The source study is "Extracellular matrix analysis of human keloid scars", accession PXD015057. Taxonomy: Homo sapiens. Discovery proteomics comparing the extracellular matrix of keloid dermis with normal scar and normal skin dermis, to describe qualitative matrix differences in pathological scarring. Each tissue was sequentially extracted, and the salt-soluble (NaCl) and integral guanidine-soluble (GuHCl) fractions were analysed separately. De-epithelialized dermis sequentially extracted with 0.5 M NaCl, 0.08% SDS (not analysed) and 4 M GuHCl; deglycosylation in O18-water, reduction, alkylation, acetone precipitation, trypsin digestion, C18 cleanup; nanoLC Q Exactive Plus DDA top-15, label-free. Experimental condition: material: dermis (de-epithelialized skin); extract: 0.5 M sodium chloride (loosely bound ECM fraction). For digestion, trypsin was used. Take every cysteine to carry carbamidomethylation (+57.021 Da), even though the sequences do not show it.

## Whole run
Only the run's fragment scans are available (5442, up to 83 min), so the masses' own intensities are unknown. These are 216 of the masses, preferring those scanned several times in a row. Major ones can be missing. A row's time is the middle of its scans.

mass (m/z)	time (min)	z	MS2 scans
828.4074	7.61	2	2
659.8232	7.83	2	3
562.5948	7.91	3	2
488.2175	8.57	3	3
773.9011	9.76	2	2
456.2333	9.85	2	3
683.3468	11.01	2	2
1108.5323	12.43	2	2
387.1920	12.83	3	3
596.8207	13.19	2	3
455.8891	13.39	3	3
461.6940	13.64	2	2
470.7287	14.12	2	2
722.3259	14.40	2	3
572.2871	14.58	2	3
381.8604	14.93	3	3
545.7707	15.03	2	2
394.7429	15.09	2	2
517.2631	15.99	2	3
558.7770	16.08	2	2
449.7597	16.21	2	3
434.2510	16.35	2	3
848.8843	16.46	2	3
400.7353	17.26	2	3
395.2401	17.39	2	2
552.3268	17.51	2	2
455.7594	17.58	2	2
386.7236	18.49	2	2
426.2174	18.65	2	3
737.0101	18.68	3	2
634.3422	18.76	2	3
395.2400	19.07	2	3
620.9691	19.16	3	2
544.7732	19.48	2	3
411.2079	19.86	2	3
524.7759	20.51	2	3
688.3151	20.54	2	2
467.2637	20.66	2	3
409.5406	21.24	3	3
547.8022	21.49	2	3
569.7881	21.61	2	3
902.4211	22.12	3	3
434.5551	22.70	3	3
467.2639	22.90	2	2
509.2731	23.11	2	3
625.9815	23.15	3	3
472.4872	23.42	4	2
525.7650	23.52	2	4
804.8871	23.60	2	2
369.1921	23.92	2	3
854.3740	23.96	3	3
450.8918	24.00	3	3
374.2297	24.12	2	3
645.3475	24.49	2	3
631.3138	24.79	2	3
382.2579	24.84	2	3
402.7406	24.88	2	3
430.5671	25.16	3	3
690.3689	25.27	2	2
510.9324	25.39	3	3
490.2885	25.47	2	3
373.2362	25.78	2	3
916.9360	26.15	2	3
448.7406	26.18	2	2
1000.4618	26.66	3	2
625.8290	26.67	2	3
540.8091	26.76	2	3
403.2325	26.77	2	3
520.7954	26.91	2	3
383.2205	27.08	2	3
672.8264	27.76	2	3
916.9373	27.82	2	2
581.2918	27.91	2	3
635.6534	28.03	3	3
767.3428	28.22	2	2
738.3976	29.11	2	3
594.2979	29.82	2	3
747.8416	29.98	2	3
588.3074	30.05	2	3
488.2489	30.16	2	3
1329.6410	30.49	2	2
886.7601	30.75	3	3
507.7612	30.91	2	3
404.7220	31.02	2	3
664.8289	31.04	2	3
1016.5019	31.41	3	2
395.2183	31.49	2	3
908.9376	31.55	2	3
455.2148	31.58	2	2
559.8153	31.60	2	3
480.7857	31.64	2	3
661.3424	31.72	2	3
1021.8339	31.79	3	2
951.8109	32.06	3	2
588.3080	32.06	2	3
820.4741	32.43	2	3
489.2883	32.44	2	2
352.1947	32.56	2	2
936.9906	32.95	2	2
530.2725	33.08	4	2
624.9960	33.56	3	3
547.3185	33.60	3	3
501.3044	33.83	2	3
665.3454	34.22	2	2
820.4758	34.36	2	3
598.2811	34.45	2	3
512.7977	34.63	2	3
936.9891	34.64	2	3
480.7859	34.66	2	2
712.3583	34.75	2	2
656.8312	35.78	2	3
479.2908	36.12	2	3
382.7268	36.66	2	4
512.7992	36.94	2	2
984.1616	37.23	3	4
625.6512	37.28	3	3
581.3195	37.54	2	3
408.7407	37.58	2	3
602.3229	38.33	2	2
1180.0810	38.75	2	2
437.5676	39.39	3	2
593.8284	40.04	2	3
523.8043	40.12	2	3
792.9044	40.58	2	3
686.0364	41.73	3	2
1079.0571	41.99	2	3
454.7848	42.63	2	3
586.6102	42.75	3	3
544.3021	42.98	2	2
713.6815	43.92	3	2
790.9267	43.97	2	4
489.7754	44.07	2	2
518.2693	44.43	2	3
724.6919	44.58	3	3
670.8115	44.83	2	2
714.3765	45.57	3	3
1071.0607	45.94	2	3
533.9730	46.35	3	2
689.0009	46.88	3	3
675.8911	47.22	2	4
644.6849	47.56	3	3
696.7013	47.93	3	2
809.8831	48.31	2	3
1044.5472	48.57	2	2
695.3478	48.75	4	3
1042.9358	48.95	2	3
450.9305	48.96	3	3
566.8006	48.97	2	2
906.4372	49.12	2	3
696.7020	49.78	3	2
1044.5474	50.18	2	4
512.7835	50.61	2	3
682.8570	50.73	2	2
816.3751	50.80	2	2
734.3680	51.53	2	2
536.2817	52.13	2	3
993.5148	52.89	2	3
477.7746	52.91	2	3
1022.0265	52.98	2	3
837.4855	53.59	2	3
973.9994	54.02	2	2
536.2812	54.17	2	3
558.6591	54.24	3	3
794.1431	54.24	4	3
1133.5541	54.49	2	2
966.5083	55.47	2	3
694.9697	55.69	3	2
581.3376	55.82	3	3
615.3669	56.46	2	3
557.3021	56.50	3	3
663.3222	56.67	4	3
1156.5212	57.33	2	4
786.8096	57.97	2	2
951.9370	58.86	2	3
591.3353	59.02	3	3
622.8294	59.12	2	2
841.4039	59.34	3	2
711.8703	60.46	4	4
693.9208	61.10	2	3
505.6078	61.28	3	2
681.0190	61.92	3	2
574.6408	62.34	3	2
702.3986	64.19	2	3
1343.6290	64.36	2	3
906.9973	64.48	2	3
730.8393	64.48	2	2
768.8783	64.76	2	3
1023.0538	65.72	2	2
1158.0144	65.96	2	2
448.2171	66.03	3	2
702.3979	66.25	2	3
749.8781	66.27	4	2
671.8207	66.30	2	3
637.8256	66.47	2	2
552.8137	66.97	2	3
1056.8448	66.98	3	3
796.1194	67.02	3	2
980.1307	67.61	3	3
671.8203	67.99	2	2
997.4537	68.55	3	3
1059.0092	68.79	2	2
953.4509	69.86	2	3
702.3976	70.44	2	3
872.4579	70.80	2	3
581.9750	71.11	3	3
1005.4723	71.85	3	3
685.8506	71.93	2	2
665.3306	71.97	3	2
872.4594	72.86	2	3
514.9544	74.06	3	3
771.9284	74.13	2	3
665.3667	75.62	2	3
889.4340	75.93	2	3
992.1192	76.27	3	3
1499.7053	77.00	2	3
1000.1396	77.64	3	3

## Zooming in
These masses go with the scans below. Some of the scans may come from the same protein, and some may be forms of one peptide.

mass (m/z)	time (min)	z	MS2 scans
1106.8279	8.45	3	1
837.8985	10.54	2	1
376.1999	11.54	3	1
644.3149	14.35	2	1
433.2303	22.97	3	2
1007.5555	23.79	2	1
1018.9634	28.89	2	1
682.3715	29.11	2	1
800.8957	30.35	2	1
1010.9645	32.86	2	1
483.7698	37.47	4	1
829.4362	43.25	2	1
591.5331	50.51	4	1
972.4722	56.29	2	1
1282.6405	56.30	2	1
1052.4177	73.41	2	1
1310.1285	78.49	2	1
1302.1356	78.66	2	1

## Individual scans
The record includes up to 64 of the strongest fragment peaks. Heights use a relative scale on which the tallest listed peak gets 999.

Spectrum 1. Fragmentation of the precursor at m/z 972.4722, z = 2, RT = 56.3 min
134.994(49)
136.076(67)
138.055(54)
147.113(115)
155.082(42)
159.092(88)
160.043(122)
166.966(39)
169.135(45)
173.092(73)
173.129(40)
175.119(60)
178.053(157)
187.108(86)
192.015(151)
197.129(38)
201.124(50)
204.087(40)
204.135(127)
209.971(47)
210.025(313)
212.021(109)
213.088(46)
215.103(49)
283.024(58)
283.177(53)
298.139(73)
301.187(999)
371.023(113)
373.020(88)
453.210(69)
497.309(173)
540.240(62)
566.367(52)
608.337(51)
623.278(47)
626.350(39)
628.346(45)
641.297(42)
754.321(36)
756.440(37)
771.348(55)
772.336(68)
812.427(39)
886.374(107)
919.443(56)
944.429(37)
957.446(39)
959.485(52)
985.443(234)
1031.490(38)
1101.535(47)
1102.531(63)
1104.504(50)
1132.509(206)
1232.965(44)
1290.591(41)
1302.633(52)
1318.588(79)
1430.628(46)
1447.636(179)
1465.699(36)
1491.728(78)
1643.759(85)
Fragment assignments: y1 +K = 147.113, y2 +G = 204.135, y3 +P = 301.187, y5 +PV = 497.309, y6 +E = 626.350, y7 +W = 812.427, y13 = 1491.728, b2 +DV = 215.103, b4 +TH = 453.210, b5 +S = 540.240, b6 +T = 641.297, b7 +M = 772.336, b8 +N = 886.374, b9 +V = 985.443, b10 +F = 1132.509, b11 +W = 1318.588, b12 +E = 1447.636, b14 +PV = 1643.759, y3-18 = 283.177, y6-18 = 608.337, b3-18 = 298.139, b6-18 = 623.278, b7-18 = 754.321, a2 = 187.108, a9 = 957.446, a11 = 1290.591, internal PG = 155.082, internal PV-28 = 169.135, internal VT-28 = 173.129, internal PV = 197.129, internal VT = 201.124, immonium W = 159.092
Sequence: DVTHSTMNVFWEPVPGK
Certainty: high, 99%
Runners-up: none in contention
Source protein: Collagen alpha-1(XII) chain (COL12A1, Q99715)

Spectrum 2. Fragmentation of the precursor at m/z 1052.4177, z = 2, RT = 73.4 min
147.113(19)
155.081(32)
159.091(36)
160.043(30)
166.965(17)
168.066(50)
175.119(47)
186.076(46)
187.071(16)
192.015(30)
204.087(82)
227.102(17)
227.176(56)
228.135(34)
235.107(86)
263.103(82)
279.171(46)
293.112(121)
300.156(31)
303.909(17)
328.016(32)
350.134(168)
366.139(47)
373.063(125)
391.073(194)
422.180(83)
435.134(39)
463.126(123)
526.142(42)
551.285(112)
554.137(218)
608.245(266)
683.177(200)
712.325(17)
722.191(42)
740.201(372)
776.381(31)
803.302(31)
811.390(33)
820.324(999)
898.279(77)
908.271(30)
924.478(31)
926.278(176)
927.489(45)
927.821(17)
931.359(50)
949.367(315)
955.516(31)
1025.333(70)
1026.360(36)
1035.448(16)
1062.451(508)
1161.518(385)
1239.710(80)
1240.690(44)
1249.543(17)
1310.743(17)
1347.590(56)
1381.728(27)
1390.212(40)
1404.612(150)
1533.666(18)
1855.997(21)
Fragment assignments: y1 +R = 175.119, y3 +SC = 422.180, y5 +GE = 608.245, y7 +PD = 820.324, y8 +E = 949.367, y9 +L = 1062.451, y10 +V = 1161.518, y11 +W = 1347.590, y12 +G = 1404.612, y13 +E = 1533.666, y7-17 = 803.302, y8-18 = 931.359, internal EG = 187.071, internal EP = 227.102, internal YE = 293.112, internal YEG = 350.134, immonium W = 159.091
Sequence: CSCYEGWVLEPDGESCR
Certainty: high, 99%
Runners-up: none in contention
Source protein: Prolow-density lipoprotein receptor-related protein 1 (LRP1, Q07954)

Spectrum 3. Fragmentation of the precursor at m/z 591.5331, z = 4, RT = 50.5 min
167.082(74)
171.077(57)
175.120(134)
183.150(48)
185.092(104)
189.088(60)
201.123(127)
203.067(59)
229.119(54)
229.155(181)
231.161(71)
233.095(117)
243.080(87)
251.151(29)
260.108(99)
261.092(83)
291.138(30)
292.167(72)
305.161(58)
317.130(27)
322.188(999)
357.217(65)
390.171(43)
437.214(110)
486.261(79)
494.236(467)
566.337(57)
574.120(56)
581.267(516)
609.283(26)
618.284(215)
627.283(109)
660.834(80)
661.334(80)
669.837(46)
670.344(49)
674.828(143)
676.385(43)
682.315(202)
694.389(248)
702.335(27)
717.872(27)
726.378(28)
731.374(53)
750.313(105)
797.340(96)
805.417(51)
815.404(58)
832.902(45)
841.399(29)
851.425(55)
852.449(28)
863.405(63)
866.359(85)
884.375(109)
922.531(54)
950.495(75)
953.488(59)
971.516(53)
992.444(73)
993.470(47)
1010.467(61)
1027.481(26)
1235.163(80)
Fragment assignments: y1 +R = 175.120, y2 +F = 322.188, y3 +D = 437.214, y4 +G = 494.236, y5 +S = 581.267, y5^2 = 291.138, y6 +T = 682.315, y7 +D = 797.340, y8 +S = 884.375, b2 +EM = 261.092, b8 = 1010.467, b10^2 +KD = 627.283, b14^2 = 841.399, y2-17 = 305.161, y7-18^2 = 390.171, y8-18 = 866.359, b2-18 = 243.080, b6-18 = 750.313, b7-18 = 863.405, b8-18 = 992.444, b10-18^2 = 618.284, b11-18^2 = 674.828, b12-18^2 = 731.374, b14-17^2 = 832.902, a2 = 233.095, internal TS-18 = 171.077, internal TS = 189.088, internal IS = 201.123, internal SD = 203.067, internal DL = 229.119, internal YK = 292.167
Sequence: EMYKTDLEKDIISDTSGDFR
Certainty: high, 99%
Runners-up: none in contention
Source protein: Annexin A2 (ANXA2, P07355) (or a close relative)

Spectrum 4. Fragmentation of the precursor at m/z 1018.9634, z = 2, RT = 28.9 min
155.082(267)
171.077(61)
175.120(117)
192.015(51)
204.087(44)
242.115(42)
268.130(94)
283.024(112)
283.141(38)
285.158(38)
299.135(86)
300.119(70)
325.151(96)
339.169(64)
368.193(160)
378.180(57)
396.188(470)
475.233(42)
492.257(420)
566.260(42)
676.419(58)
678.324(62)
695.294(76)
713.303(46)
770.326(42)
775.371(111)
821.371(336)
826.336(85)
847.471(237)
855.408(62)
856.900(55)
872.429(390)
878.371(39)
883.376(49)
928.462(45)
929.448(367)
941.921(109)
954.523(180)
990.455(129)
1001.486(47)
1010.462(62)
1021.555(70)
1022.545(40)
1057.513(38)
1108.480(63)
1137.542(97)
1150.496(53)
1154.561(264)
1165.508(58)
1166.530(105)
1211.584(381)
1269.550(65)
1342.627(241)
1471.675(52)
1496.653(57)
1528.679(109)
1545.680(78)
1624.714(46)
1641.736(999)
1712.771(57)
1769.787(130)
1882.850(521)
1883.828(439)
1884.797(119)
Fragment assignments: y1 +R = 175.120, y4 +P[Oxidation]GF = 492.257, y6 +GE = 678.324, y7 +P = 775.371, y8 +P = 872.429, y9 +G = 929.448, y10 +Q = 1057.513, y11 +P = 1154.561, y12 +G = 1211.584, y13 +M = 1342.627, y14 +E = 1471.675, y15 +G = 1528.679, y16 +P[Oxidation] = 1641.736, y16^2 = 821.371, y17 +A = 1712.771, y17^2 = 856.900, y18 +G = 1769.787, y19 +P[Oxidation] = 1882.850, y19^2 = 941.921, y20^2 +P = 990.455, b2 +GP = 155.082, b3 +P[Oxidation] = 268.130, b4 +G = 325.151, b5 +A = 396.188, b7 +P[Oxidation]G = 566.260, b8 +E = 695.294, b9 +M = 826.336, b10 +G = 883.376, b12 +PQ = 1108.480, b13 +G = 1165.508, b17 = 1545.680, y4-17 = 475.233, y8-17 = 855.408, y11-17 = 1137.542, y16-17 = 1624.714, b5-18 = 378.180, a5 = 368.193, precursor-17^2 = 1010.462, internal P[Oxidation]G = 171.077, internal P[Oxidation]GA = 242.115, internal GPQ = 283.141, internal GAP[Oxidation]G = 299.135, internal P[Oxidation]GE = 300.119, internal PP[Oxidation]GA = 339.169
Sequence: GPP[Oxidation]GAP[Oxidation]GEMGPQGPPGEP[Oxidation]GFR
Certainty: medium, 75%
Runners-up: something else (very low, 25%)
Source protein: Collagen alpha-2(IV) chain (COL4A2, P08572), if the peptide is right

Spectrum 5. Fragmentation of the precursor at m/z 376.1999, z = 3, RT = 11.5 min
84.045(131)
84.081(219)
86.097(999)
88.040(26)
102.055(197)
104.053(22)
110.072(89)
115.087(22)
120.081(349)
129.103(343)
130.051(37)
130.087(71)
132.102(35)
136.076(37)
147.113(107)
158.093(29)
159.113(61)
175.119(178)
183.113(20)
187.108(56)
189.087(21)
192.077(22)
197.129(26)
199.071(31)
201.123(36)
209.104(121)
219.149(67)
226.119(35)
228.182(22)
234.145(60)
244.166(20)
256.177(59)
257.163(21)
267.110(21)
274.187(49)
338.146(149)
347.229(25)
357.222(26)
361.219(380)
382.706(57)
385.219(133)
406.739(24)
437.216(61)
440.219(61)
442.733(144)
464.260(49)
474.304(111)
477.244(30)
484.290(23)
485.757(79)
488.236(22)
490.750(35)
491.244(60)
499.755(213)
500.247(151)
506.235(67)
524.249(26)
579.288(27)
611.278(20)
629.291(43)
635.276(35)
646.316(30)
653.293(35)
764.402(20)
Fragment assignments: y1 +R = 175.119, y2 +V = 274.187, y3 +S = 361.219, y4 +I = 474.304, b2 +AH = 209.104, b3 +E = 338.146, b4 +V = 437.216, b5 +S = 524.249, b6 +E = 653.293, y1-17 = 158.093, y2-18 = 256.177, y2-17 = 257.163, b5-18 = 506.235, b6-18 = 635.276, internal VS-28 = 159.113, internal IS-18 = 183.113, internal VS = 187.108, internal IS = 201.123, internal HE = 267.110, immonium E-18 = 84.045, immonium L/I = 86.097, immonium E = 102.055, immonium H = 110.072
Sequence: AHEVSEISVR
Certainty: high, 99%
Runners-up: none in contention
Source protein: Glycophorin-A (GYPA, P02724)

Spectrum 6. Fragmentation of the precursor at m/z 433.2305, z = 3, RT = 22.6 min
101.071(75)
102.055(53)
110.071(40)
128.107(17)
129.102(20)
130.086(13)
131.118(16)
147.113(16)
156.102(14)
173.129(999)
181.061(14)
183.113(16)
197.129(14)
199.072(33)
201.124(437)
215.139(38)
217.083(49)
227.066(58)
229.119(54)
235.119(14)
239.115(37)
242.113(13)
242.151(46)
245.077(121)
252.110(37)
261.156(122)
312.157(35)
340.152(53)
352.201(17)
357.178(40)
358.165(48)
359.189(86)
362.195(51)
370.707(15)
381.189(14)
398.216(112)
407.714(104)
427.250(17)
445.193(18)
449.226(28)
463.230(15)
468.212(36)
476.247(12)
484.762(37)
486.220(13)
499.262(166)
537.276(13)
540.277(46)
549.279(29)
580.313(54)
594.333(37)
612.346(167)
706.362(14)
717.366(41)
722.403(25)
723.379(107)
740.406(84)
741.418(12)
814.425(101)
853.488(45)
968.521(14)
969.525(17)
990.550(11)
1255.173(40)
Fragment assignments: y1 +K = 147.113, y2 +N = 261.156, y3 +H = 398.216, y4 +T = 499.262, y5 +L = 612.346, y6 +Q = 740.406, y6^2 = 370.707, y7 +L = 853.488, y7^2 = 427.250, y8 +D = 968.521, y8^2 = 484.762, y9^2 +E = 549.279, b2 +SL = 201.124, b4 +ED = 445.193, y1-18 = 129.102, y1-17 = 130.086, y3-17 = 381.189, y5-18 = 594.333, y6-18 = 722.403, y6-17 = 723.379, y6-17^2 = 362.195, y8-17^2 = 476.247, y9-18^2 = 540.277, b2-18 = 183.113, b3-18 = 312.157, a2 = 173.129, internal LT-18 = 197.129, internal LT = 215.139, internal ED-28 = 217.083, internal ED-18 = 227.066, internal DL = 229.119, internal TH = 239.115, internal LQ = 242.151, internal ED = 245.077, internal HN = 252.110, internal LTH = 352.201, internal DLQ = 357.178, internal EDLQ = 486.220, immonium Q = 101.071, immonium E = 102.055, immonium H = 110.071, y8 iso1 = 969.525
Sequence: SLEDLQLTHNK
Certainty: high, 99%
Runners-up: none in contention
Source protein: Lumican (LUM, P51884)

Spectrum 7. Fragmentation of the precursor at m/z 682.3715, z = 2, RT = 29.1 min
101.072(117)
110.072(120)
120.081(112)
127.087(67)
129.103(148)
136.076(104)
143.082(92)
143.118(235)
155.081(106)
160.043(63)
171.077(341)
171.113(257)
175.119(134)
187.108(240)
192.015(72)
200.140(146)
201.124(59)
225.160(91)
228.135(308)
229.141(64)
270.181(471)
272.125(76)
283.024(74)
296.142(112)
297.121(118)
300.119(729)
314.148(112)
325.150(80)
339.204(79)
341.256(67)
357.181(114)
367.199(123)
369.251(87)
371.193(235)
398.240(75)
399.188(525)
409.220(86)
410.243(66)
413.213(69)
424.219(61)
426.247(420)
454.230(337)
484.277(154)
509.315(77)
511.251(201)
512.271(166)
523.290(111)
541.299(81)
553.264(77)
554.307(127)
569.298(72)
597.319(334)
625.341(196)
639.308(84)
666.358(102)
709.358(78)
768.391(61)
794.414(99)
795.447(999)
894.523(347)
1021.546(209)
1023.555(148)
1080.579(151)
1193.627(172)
Fragment assignments: y1 +R = 175.119, y4 +PGP = 426.247, y5 +Q = 554.307, y6 +A = 625.341, y8 +LG = 795.447, y9 +V = 894.523, y10 +E = 1023.555, y11 +G = 1080.579, y12 +P[Oxidation] = 1193.627, y12^2 = 597.319, b2 +GL = 171.113, b6 = 569.298, y4-17 = 409.220, a2 = 143.118, a6 = 541.299, internal VLG = 270.181, internal P[Oxidation]GE = 300.119, internal P[Oxidation]GEV = 399.188, internal P[Oxidation]GEVL = 512.271, immonium Q = 101.072
Sequence: GLP[Oxidation]GEVLGAQPGPR
Certainty: fairly high, 90%
Runners-up: none in contention
Source protein: Collagen alpha-2(IV) chain (COL4A2, P08572)

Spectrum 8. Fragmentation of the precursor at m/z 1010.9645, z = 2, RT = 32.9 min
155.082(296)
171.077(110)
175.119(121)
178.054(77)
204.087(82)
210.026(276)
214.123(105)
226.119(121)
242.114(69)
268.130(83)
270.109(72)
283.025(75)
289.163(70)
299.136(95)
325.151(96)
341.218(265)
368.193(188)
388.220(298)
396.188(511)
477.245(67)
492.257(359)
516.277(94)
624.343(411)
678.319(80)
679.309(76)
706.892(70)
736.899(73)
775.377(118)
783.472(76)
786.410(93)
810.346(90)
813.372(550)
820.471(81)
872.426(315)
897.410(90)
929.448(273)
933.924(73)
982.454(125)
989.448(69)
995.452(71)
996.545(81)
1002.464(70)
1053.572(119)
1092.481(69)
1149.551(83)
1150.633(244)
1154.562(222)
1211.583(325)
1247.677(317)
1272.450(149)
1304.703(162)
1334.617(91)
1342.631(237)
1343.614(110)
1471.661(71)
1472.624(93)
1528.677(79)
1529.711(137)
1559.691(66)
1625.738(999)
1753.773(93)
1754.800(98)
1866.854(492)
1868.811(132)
Fragment assignments: y1 +R = 175.119, y4 +P[Oxidation]GF = 492.257, y6 +GE = 678.319, y7 +P = 775.377, y8 +P = 872.426, y9 +G = 929.448, y11 +PQ = 1154.562, y12 +G = 1211.583, y13 +M = 1342.631, y14 +E = 1471.661, y15 +G = 1528.677, y16 +P = 1625.738, y16^2 = 813.372, y19 +P[Oxidation]GA = 1866.854, y19^2 = 933.924, y20^2 +P = 982.454, b2 +GP = 155.082, b3 +P[Oxidation] = 268.130, b4 +G = 325.151, b5 +A = 396.188, b8 +PGE = 679.309, b9 +M = 810.346, b12 +GPQ = 1092.481, b15 +GPP = 1343.614, a5 = 368.193, internal P[Oxidation]G = 171.077, internal PQ = 226.119, internal P[Oxidation]GA = 242.114, internal PQGPP = 477.245
Sequence: GPP[Oxidation]GAPGEMGPQGPPGEP[Oxidation]GFR
Certainty: medium, 75%
Runners-up: something else (very low, 25%)
Source protein: Collagen alpha-2(IV) chain (COL4A2, P08572), if the peptide is right

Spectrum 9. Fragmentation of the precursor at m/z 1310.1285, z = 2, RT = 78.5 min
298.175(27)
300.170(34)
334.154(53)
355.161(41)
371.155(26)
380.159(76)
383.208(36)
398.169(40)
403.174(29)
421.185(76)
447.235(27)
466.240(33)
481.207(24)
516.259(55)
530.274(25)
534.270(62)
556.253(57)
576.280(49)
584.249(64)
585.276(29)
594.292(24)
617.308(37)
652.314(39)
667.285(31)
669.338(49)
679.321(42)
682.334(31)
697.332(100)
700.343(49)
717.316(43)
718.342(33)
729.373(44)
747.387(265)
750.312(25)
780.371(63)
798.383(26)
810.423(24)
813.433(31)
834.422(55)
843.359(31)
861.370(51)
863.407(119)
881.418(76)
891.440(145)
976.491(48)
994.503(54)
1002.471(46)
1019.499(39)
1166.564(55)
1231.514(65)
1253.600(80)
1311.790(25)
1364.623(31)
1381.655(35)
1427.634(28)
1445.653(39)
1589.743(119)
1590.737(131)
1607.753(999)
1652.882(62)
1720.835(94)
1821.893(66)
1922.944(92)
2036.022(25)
Fragment assignments: y7 = 747.387, y8 +S = 834.422, y9 +G = 891.440, y10 +Q = 1019.499, y11 +F = 1166.564, y12 +S = 1253.600, y13 +Q = 1381.655, y15 +PE = 1607.753, y16 +I = 1720.835, y17 +T = 1821.893, y18 +T = 1922.944, y19 +L = 2036.022, b3 +YSF = 398.169, b4 +W = 584.249, b5 +L = 697.332, b6 +T = 798.383, y6-17 = 617.308, y7-18 = 729.373, y10-17 = 1002.471, y13-17 = 1364.623, y13-18^2 = 682.334, y15-18 = 1589.743, y15-17 = 1590.737, b3-18 = 380.159, b5-18 = 679.321, b6-18 = 780.371, b7-18 = 881.418, b8-18 = 994.503, a4 = 556.253, a5 = 669.338, internal WL = 300.170, internal FW = 334.154, internal PEQ = 355.161, internal SFW-18 = 403.174, internal SFW = 421.185, internal FWL = 447.235, internal SFWL = 534.270, internal PEQSFQ = 717.316
Sequence: YSFWLTTIPEQSFQGSP[Oxidation]SADTLK
Certainty: very low, 35%
Runners-up: something else (medium, 65%)
Source protein: Collagen alpha-2(IV) chain (COL4A2, P08572), if the peptide is right

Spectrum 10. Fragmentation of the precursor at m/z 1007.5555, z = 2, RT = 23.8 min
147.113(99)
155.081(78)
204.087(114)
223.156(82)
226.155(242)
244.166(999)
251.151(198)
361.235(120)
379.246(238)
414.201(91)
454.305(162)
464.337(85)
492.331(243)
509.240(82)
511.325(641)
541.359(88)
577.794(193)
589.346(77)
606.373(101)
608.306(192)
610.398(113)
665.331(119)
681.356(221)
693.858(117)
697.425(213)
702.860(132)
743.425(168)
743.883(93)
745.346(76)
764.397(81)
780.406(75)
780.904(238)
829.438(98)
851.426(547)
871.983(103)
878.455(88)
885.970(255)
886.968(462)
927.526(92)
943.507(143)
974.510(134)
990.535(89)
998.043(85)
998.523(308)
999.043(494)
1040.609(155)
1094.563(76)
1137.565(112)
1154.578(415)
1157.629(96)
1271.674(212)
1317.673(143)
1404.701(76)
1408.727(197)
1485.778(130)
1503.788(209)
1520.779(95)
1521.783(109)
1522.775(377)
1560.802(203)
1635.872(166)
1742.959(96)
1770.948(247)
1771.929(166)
Fragment assignments: y1 +K = 147.113, y2 +P = 244.166, y4 +PL = 454.305, y5 +G = 511.325, y6 +V = 610.398, y7 +S = 697.425, y9 +TE = 927.526, y10 +L = 1040.609, y14 = 1520.779, y16 +HI = 1770.948, y16^2 = 885.970, b3 +KLH = 379.246, b4 +I = 492.331, b5 +N = 606.373, b6 +H = 743.425, y2-18 = 226.155, b3-18 = 361.235, b5-17 = 589.346, a4 = 464.337, precursor-17^2 = 998.043, y14 iso1 = 1521.783, y14 iso2 = 1522.775
Sequence: KLHINHNN[Deamidated]LTESVGPLPK as its M+2 isotope
Certainty: medium, 70%
Runners-up: KLHINHN[Deamidated]NLTESVGPLPK as its M+2 isotope (very low, 20%)
Source protein: Lumican (LUM, P51884)

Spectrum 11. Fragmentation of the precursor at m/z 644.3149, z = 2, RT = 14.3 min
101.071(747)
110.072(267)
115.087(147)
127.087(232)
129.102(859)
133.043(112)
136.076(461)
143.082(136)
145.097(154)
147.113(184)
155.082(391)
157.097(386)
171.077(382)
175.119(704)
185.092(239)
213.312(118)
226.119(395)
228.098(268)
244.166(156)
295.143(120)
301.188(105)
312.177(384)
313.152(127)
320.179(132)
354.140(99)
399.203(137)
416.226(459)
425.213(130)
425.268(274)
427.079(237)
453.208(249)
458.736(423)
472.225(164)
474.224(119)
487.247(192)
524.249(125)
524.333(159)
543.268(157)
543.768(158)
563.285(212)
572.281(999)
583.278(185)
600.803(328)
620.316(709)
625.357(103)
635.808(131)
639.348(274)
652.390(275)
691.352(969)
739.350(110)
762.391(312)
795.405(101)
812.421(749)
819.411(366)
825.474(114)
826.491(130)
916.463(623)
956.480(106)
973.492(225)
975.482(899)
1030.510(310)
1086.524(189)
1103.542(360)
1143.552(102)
Fragment assignments: y1 +R = 175.119, y2 +H = 312.177, y3 +I = 425.268, y4 +V = 524.333, y5 +Q = 652.390, y6 +C = 812.421, y7 +Y = 975.482, y8 +Q = 1103.542, y9^2 +P = 600.803, b2 +SP = 185.092, b3 +Q = 313.152, y8-17 = 1086.524, y8-17^2 = 543.768, b3-18 = 295.143, a2 = 157.097, precursor-17^2 = 635.808, immonium Q = 101.071, immonium H = 110.072, immonium C(cam) = 133.043, immonium Y = 136.076
Sequence: SPQYCQVIHR
Certainty: high, 99%
Runners-up: none in contention
Source protein: Methanethiol oxidase (SELENBP1, Q13228)

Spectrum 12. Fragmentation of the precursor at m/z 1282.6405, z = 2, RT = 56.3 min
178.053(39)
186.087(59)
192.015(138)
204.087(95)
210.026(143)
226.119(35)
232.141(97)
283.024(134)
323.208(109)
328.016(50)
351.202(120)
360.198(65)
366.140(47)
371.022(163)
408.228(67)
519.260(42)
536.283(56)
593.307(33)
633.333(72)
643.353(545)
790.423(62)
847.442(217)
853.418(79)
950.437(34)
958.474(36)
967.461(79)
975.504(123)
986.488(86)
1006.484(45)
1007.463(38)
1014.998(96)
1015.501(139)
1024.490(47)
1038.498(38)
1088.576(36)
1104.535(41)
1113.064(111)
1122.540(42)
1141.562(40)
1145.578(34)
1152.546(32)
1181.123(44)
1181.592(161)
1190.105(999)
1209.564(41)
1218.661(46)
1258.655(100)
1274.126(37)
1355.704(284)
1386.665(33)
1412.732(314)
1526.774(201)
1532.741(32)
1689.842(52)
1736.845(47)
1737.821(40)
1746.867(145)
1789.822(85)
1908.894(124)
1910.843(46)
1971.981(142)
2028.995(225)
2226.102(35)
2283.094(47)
Fragment assignments: y2 +GR = 232.141, y3 +Q = 360.198, y6 +P[Oxidation]GL = 643.353, y7 +F = 790.423, y8 +G = 847.442, y9 +Q = 975.504, y10 +L = 1088.576, y12 +P[Oxidation]G = 1258.655, y13 +P = 1355.704, y14 +G = 1412.732, y15 +N = 1526.774, y16 +Y = 1689.842, y17 +G = 1746.867, y19 +PQ = 1971.981, y19^2 = 986.488, y20 +G = 2028.995, y20^2 = 1014.998, y22^2 +PV = 1113.064, y23^2 +G = 1141.562, y24^2 +P = 1190.105, b2 +GQ = 186.087, b6 = 536.283, b7 +G = 593.307, b11 = 1038.498, b12 +N = 1152.546, b13 +G = 1209.564, y9-17 = 958.474, y20-17^2 = 1006.484, y22-17^2 = 1104.535, y24-17^2 = 1181.592, b6-17 = 519.260, precursor-17^2 = 1274.126, internal QP = 226.119, internal PGPV = 351.202, internal PGPVG = 408.228, y20^2 iso1 = 1015.501
Sequence: GQPGPVGPQGYNGPP[Oxidation]GLQGFP[Oxidation]GLQGR
Certainty: medium, 75%
Runners-up: something else (very low, 25%)
Source protein: Collagen alpha-2(IV) chain (COL4A2, P08572), if the peptide is right

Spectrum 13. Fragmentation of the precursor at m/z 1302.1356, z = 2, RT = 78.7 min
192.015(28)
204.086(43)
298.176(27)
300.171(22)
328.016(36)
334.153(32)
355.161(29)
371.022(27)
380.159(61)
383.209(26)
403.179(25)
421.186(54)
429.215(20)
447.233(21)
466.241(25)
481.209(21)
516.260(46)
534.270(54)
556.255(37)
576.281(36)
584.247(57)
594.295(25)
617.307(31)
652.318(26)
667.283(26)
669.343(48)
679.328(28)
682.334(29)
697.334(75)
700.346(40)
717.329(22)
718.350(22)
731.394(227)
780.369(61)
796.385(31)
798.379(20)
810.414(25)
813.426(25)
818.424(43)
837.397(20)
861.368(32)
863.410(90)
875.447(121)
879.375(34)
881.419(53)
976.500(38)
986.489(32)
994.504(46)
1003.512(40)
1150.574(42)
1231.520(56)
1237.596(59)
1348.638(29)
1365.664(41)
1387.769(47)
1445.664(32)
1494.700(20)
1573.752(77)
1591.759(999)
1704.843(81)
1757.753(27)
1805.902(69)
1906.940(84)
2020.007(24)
Fragment assignments: y7 = 731.394, y8 +S = 818.424, y9 +G = 875.447, y10 +Q = 1003.512, y11 +F = 1150.574, y12 +S = 1237.596, y13 +Q = 1365.664, y14 +E = 1494.700, y15 +P = 1591.759, y15^2 = 796.385, y16 +I = 1704.843, y17 +T = 1805.902, y18 +T = 1906.940, y19 +L = 2020.007, b4 = 584.247, b5 +L = 697.334, b6 +T = 798.379, y6-17 = 617.307, y15-18 = 1573.752, b3-18 = 380.159, b5-18 = 679.328, b6-18 = 780.369, b7-18 = 881.419, b8-18 = 994.504, a4 = 556.255, a5 = 669.343, internal WL = 300.171, internal FW = 334.153, internal PEQ = 355.161, internal SFW-18 = 403.179, internal SFW = 421.186, internal SFWL = 534.270
Sequence: YSFWLTTIPEQSFQGSPSADTLK
Certainty: high, 99%
Runners-up: none in contention
Source protein: Collagen alpha-2(IV) chain (COL4A2, P08572)

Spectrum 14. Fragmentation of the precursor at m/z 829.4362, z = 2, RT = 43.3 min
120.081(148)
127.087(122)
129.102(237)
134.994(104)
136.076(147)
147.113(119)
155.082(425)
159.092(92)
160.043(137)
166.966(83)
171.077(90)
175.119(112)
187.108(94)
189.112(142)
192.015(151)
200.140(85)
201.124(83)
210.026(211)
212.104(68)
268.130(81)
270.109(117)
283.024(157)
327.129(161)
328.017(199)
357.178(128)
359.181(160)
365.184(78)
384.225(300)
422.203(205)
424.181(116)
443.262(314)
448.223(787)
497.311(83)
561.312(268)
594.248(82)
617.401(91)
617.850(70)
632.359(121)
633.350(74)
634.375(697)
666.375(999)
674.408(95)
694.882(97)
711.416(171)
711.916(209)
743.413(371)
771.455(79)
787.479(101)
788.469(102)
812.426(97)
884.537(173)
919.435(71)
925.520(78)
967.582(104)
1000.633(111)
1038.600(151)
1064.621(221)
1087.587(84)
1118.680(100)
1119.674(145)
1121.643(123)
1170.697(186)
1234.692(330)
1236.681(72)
Fragment assignments: y1 +K = 147.113, y4 +P[Oxidation]GM = 448.223, y5 +L = 561.312, y10 = 1064.621, y11 +G = 1121.643, y12 +P[Oxidation] = 1234.692, y12^2 = 617.850, y13^2 +P = 666.375, y14^2 +G = 694.882, y15^2 +P = 743.413, b3 +GDP = 270.109, b4 +G = 327.129, b5 +P = 424.181, b7 +P[Oxidation]G = 594.248, y1-18 = 129.102, internal GPP[Oxidation] = 268.130, internal PGPP[Oxidation] = 365.184, internal PGPP[Oxidation]G = 422.203, internal PPPVIL = 617.401
Sequence: GDPGPP[Oxidation]GPPPVILP[Oxidation]GMK
Certainty: medium, 65%
Runners-up: GDPGPP[Oxidation]GPPPVILPGM[Oxidation]K (very low, 5%); something else (very low, 30%)
The doubt is over which residue is modified.
Source protein: Collagen alpha-2(IV) chain (COL4A2, P08572), if the peptide is right

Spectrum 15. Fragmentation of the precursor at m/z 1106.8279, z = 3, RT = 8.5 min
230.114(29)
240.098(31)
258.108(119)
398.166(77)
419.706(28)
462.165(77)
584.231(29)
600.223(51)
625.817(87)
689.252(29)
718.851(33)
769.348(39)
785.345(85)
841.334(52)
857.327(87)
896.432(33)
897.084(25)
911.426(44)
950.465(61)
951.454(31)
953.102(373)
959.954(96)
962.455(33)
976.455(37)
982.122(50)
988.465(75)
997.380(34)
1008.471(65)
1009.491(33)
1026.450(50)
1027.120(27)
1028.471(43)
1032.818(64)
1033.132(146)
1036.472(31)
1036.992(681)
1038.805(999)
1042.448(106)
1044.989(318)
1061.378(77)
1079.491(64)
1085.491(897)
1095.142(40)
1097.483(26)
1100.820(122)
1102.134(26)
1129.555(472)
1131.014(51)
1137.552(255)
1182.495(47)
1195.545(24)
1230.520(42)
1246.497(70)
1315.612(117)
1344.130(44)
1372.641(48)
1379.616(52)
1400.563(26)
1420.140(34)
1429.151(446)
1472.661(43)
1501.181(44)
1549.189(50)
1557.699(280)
Fragment assignments: nothing assigned
Sequence: none found

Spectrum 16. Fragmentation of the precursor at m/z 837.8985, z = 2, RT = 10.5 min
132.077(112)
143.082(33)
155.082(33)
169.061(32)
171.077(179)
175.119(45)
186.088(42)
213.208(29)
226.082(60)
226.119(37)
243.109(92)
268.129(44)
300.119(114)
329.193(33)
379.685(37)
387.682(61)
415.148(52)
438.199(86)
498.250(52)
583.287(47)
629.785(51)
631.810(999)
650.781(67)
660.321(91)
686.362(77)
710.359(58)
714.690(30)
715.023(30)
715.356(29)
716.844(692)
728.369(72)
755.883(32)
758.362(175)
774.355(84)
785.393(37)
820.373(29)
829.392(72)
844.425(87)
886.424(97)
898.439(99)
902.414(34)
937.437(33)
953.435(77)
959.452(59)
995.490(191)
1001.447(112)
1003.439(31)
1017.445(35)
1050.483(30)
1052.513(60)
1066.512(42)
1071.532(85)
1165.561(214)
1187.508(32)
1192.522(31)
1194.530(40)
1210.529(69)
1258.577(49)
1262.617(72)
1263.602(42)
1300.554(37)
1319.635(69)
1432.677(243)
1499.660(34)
Fragment assignments: y1 +R = 175.119, y8 = 728.369, y9 +G = 785.393, y10 +P[Oxidation] = 898.439, y11 +P = 995.490, y11^2 = 498.250, y12 +G = 1052.513, y13 +P[Oxidation] = 1165.561, y13^2 = 583.287, y14 +P = 1262.617, y14^2 = 631.810, y15 +G = 1319.635, y15^2 = 660.321, y16 +P[Oxidation] = 1432.677, y16^2 = 716.844, b2 +NQ = 243.109, y8-18 = 710.359, b2-17 = 226.082, internal P[Oxidation]G-28 = 143.082, internal GP = 155.082, internal P[Oxidation]G = 171.077, internal P[Oxidation]GP = 268.129, internal P[Oxidation]GPP[Oxidation]G = 438.199
Sequence: NQP[Oxidation]GPP[Oxidation]GPP[Oxidation]GPP[Oxidation]GSAGAR
Certainty: medium, 70%
Runners-up: something else (very low, 30%)
Source protein: Collagen alpha-1(XII) chain (COL12A1, Q99715), if the peptide is right

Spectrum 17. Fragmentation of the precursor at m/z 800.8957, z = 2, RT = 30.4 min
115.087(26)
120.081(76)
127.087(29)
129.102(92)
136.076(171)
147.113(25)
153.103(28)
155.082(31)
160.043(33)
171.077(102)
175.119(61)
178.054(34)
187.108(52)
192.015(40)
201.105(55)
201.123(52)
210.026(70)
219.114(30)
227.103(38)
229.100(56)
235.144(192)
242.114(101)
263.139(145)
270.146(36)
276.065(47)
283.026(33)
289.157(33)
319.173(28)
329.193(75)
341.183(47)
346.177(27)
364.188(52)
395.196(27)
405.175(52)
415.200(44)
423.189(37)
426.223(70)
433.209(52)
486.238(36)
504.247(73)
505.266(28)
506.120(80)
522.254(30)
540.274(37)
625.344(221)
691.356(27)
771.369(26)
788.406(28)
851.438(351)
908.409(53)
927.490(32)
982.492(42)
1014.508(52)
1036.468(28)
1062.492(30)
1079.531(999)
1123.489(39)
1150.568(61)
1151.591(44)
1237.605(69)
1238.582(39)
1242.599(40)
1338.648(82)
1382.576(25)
Fragment assignments: y1 +R = 175.119, y3 +PG = 329.193, y6 +PQA = 625.344, y8 +PE = 851.438, y8^2 = 426.223, y10 +PM = 1079.531, y10^2 = 540.274, y11 +A = 1150.568, y12 +S = 1237.605, y13 +T = 1338.648, b2 +YV = 263.139, b3 +T = 364.188, b5 +SA = 522.254, b3-18 = 346.177, b4-18 = 433.209, b5-18 = 504.247, a2 = 235.144, internal PG-28 = 127.087, internal PG = 155.082, internal PM-28 = 201.105, internal VT = 201.123, internal PE = 227.103, internal PM = 229.100, immonium Y = 136.076
Sequence: YVTSAPMPEPQAPGR
Certainty: high, 99%
Runners-up: none in contention
Source protein: Immunoglobulin heavy constant mu (IGHM, P01871) (or a close relative)

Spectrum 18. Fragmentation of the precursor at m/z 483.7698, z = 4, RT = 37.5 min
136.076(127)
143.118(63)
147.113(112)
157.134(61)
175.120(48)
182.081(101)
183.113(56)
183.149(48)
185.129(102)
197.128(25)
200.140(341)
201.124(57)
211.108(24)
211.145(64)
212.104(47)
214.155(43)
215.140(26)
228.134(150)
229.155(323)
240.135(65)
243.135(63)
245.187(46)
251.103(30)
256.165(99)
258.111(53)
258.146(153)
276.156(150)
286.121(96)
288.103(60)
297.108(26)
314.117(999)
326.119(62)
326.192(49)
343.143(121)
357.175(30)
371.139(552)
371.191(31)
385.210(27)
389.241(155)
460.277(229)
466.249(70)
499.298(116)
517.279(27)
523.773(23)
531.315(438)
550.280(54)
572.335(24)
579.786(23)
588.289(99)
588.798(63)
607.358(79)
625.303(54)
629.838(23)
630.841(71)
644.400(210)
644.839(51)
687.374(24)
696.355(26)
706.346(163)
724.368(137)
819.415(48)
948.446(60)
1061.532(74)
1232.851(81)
Fragment assignments: y1 +K = 147.113, y2 +E = 276.156, y3 +L = 389.241, y4 +A = 460.277, y5 +A = 531.315, y6 +L = 644.400, y10^2 = 572.335, b2 +NL = 228.134, b3 +E = 357.175, y2-18 = 258.146, b2-17 = 211.108, a2 = 200.140, internal LAA = 256.165, internal AALE = 385.210
Sequence: NLEKNSTKQ[Deamidated]EILAALEK as its M+2 isotope
Certainty: medium, 65%
Runners-up: NLEKN[Deamidated]STKQEILAALEK as its M+2 isotope (very low, 25%)
Source protein: Prosaposin (PSAP, P07602)

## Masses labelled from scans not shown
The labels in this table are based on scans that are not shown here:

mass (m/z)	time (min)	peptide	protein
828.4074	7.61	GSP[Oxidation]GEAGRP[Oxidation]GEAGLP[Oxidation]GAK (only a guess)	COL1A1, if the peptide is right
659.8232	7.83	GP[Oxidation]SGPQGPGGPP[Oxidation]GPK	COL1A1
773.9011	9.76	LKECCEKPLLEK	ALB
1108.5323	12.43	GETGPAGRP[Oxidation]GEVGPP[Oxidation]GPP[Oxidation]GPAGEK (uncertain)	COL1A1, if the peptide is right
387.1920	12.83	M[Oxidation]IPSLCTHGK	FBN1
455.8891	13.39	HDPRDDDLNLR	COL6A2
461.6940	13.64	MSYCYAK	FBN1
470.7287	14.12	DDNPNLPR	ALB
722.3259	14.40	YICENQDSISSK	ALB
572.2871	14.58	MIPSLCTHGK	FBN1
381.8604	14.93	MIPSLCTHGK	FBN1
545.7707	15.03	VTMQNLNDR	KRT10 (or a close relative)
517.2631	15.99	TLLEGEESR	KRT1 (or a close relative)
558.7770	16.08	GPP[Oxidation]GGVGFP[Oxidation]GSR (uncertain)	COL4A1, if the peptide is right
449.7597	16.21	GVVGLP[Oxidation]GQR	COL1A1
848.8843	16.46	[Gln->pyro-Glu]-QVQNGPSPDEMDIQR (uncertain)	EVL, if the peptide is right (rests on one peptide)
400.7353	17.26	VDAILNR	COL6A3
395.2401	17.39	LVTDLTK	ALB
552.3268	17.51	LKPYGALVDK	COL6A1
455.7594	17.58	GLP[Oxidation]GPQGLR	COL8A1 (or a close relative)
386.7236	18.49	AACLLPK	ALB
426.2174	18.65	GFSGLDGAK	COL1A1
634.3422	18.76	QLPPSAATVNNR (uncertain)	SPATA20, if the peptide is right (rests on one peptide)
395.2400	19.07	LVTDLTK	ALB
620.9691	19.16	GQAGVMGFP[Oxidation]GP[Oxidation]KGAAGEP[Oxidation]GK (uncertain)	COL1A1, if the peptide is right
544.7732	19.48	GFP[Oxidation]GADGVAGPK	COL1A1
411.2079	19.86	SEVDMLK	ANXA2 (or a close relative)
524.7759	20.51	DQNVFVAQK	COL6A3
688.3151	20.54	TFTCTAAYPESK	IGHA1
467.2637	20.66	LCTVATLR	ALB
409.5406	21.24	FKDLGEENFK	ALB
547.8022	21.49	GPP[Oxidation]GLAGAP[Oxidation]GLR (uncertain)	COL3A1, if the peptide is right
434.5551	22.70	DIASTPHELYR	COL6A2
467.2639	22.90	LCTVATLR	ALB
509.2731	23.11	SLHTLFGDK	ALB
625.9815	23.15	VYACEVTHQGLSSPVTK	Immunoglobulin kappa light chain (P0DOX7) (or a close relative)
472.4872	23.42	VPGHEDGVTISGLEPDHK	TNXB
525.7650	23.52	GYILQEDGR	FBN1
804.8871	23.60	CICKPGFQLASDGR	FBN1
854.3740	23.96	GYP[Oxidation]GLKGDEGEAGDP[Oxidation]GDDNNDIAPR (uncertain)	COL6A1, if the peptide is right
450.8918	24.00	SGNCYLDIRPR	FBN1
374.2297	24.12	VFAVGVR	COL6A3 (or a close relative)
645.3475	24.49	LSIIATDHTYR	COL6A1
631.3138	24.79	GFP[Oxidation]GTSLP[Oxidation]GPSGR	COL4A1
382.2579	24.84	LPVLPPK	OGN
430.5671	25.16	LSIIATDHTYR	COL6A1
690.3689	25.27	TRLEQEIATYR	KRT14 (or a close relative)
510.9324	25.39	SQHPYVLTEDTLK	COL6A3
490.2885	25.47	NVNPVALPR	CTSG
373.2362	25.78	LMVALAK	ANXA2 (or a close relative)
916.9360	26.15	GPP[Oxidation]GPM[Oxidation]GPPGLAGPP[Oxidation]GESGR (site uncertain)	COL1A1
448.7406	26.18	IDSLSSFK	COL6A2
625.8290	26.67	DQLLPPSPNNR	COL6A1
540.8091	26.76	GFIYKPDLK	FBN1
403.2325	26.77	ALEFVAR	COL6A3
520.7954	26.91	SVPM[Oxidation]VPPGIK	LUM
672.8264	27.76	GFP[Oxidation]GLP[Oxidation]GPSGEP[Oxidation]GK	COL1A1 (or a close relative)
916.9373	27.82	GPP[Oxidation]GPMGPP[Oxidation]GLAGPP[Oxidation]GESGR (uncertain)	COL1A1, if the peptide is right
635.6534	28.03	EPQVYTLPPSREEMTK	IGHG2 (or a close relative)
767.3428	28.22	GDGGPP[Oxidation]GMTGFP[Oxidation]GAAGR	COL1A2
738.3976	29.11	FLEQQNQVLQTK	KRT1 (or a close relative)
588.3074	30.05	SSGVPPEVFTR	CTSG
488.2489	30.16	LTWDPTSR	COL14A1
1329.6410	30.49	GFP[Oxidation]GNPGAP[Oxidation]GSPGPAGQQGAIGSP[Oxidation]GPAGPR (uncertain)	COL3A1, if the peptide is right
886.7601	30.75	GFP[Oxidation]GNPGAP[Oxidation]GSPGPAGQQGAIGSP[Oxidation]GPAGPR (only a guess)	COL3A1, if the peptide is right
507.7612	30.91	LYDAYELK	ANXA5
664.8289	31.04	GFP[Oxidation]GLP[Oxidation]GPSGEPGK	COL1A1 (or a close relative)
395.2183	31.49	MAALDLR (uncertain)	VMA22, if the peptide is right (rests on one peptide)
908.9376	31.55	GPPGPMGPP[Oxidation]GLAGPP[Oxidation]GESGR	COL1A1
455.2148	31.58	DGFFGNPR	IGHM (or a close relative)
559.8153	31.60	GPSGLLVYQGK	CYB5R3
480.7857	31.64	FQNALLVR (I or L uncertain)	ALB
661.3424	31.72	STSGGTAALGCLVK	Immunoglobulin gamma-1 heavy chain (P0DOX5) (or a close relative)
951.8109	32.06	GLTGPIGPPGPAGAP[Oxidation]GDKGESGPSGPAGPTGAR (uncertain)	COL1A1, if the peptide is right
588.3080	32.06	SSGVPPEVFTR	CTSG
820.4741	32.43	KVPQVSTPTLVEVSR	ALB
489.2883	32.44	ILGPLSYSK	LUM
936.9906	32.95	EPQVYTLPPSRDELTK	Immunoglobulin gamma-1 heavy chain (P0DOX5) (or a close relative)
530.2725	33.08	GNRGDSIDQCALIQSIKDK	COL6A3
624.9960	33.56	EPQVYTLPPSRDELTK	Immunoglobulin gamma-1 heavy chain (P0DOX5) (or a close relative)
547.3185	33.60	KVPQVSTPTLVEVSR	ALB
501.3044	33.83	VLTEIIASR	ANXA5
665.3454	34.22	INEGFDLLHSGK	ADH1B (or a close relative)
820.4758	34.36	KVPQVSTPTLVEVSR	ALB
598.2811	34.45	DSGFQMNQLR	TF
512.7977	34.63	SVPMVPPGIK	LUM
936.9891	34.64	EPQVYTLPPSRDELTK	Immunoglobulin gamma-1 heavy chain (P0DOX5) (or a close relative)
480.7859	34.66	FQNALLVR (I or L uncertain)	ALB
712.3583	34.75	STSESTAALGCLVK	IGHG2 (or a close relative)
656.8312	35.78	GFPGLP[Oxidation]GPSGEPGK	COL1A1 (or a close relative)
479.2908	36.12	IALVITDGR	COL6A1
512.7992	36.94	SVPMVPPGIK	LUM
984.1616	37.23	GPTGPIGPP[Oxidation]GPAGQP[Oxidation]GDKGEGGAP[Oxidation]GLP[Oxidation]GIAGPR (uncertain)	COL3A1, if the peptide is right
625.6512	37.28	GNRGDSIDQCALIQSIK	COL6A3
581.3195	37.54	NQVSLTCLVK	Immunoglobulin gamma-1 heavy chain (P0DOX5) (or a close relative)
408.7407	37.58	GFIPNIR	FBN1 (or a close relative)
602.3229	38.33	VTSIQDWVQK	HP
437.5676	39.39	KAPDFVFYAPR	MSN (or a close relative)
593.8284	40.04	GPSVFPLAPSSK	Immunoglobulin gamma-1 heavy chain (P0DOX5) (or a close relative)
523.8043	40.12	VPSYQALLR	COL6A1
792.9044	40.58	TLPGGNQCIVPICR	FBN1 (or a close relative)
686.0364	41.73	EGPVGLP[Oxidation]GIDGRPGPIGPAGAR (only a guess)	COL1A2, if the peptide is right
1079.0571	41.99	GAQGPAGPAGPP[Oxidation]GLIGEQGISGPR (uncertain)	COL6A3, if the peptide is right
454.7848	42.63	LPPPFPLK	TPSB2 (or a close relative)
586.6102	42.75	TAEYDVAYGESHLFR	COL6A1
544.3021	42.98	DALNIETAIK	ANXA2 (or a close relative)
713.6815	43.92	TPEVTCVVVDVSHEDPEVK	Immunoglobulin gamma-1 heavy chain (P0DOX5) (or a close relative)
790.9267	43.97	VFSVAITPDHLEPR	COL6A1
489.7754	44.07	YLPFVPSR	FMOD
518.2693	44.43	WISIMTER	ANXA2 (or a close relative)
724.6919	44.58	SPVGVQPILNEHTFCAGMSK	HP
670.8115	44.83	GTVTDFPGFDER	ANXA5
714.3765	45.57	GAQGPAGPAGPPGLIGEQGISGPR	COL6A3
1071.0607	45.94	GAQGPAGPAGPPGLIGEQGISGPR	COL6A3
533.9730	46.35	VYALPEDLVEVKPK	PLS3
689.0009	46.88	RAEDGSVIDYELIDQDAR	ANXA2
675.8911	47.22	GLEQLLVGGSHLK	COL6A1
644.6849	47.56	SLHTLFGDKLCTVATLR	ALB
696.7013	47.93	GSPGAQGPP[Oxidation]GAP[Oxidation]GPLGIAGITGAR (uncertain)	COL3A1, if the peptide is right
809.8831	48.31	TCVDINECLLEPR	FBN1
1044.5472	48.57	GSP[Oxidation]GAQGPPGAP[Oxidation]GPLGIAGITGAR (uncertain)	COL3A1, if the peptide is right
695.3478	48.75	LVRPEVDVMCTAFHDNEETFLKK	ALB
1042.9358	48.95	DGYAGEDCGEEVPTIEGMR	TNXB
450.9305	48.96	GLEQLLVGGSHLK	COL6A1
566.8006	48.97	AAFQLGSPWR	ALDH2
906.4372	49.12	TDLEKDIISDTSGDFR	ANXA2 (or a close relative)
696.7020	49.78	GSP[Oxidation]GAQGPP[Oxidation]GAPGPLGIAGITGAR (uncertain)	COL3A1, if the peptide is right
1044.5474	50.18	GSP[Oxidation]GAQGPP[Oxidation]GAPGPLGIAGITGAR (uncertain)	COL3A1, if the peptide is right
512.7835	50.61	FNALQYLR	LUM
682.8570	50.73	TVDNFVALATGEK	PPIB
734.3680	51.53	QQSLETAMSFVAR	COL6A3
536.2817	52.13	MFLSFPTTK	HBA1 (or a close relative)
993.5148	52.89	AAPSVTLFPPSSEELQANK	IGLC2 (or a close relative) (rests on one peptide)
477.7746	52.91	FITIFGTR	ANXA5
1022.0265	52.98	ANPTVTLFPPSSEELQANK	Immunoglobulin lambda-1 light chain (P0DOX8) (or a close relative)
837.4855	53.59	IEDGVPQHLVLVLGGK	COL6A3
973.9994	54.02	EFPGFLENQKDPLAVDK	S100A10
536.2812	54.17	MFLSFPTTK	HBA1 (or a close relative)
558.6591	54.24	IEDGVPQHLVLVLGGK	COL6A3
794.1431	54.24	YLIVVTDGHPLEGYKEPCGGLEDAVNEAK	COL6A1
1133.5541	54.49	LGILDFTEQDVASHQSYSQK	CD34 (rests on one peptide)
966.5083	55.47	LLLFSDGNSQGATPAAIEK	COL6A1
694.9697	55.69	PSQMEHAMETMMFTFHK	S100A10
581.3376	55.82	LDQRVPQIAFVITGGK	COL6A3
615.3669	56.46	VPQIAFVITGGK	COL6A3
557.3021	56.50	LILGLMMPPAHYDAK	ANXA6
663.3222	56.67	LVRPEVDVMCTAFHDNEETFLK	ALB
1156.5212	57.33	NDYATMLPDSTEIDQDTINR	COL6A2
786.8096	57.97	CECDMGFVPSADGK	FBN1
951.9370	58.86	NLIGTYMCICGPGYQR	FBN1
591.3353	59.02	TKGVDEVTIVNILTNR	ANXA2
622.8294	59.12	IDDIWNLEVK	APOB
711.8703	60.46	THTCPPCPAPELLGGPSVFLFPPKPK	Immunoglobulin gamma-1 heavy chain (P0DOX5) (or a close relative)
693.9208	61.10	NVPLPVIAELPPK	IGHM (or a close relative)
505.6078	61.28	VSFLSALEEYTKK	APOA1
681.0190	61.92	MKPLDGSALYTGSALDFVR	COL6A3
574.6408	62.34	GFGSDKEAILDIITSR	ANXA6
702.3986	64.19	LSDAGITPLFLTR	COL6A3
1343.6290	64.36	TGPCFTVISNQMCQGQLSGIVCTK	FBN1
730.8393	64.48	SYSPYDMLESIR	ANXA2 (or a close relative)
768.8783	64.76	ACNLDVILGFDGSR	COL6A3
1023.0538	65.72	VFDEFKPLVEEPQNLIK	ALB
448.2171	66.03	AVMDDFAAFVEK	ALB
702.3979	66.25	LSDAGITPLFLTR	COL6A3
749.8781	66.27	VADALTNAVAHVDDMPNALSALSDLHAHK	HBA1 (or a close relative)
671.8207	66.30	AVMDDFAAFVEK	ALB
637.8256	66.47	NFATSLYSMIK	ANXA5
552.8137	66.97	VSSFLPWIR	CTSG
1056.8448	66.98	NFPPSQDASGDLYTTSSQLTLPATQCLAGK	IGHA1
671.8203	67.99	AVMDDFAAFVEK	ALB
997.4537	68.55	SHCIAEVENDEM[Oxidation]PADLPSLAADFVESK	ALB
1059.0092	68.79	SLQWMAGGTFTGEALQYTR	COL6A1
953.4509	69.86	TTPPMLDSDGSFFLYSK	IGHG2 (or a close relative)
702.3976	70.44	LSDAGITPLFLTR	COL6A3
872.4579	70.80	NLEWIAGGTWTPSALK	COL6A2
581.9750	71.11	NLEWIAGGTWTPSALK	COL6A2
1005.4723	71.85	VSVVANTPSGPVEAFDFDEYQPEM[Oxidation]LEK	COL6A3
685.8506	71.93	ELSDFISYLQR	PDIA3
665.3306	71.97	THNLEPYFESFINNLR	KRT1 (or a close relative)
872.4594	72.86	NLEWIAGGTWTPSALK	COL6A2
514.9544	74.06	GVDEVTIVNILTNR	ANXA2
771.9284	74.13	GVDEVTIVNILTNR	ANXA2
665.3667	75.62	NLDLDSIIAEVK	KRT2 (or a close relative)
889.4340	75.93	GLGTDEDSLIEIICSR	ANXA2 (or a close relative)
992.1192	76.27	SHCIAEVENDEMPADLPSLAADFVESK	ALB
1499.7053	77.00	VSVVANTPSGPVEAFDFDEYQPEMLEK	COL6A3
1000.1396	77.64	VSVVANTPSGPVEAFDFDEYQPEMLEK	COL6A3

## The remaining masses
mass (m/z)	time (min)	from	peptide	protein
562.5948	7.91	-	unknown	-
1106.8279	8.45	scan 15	unknown	-
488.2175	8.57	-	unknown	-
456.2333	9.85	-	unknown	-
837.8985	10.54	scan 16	NQP[Oxidation]GPP[Oxidation]GPP[Oxidation]GPP[Oxidation]GSAGAR (uncertain)	COL12A1, if the peptide is right
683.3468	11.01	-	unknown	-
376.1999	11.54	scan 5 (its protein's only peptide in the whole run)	AHEVSEISVR	GYPA (rests on one peptide)
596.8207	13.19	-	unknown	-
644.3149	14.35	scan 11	SPQYCQVIHR	SELENBP1
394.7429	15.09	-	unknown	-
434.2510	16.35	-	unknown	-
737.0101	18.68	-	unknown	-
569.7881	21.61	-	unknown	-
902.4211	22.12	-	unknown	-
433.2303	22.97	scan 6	SLEDLQLTHNK	LUM
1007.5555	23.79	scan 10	KLHINHNN[Deamidated]LTESVGPLPK as its M+2 isotope (uncertain)	LUM
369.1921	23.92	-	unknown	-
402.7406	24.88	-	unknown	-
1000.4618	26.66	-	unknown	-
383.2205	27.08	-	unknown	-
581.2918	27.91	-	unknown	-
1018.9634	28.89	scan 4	GPP[Oxidation]GAP[Oxidation]GEMGPQGPPGEP[Oxidation]GFR (uncertain)	COL4A2, if the peptide is right
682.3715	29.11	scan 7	GLP[Oxidation]GEVLGAQPGPR	COL4A2
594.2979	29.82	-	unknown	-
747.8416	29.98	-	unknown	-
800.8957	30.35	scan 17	YVTSAPMPEPQAPGR	IGHM (or a close relative)
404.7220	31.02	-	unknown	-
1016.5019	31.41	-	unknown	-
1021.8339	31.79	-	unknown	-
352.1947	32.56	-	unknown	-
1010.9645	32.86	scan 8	GPP[Oxidation]GAPGEMGPQGPPGEP[Oxidation]GFR (uncertain)	COL4A2, if the peptide is right
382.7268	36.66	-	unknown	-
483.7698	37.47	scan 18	NLEKNSTKQ[Deamidated]EILAALEK as its M+2 isotope (uncertain)	PSAP
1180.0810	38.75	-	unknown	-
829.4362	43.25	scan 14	GDPGPP[Oxidation]GPPPVILP[Oxidation]GMK (uncertain)	COL4A2, if the peptide is right
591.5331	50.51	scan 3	EMYKTDLEKDIISDTSGDFR	ANXA2 (or a close relative)
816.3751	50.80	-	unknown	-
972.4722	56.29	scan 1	DVTHSTMNVFWEPVPGK	COL12A1
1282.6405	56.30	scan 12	GQPGPVGPQGYNGPP[Oxidation]GLQGFP[Oxidation]GLQGR (uncertain)	COL4A2, if the peptide is right
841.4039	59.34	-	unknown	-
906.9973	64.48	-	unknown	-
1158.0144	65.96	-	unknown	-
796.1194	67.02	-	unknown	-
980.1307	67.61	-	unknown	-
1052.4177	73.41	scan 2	CSCYEGWVLEPDGESCR	LRP1
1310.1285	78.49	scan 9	YSFWLTTIPEQSFQGSP[Oxidation]SADTLK (only a guess)	COL4A2, if the peptide is right
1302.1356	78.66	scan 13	YSFWLTTIPEQSFQGSPSADTLK	COL4A2

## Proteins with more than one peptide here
- Scans 6 and 10: 2 peptides of Lumican (LUM, P51884). These scans cover residues 120-148 of its 338 residues.
- Scans 7 and 13: 2 peptides of Collagen alpha-2(IV) chain (COL4A2, P08572). These scans cover residues 771-784 and 1672-1694 of its 1712 residues. Scans 4, 8, 9, 12 and 14 may belong here too.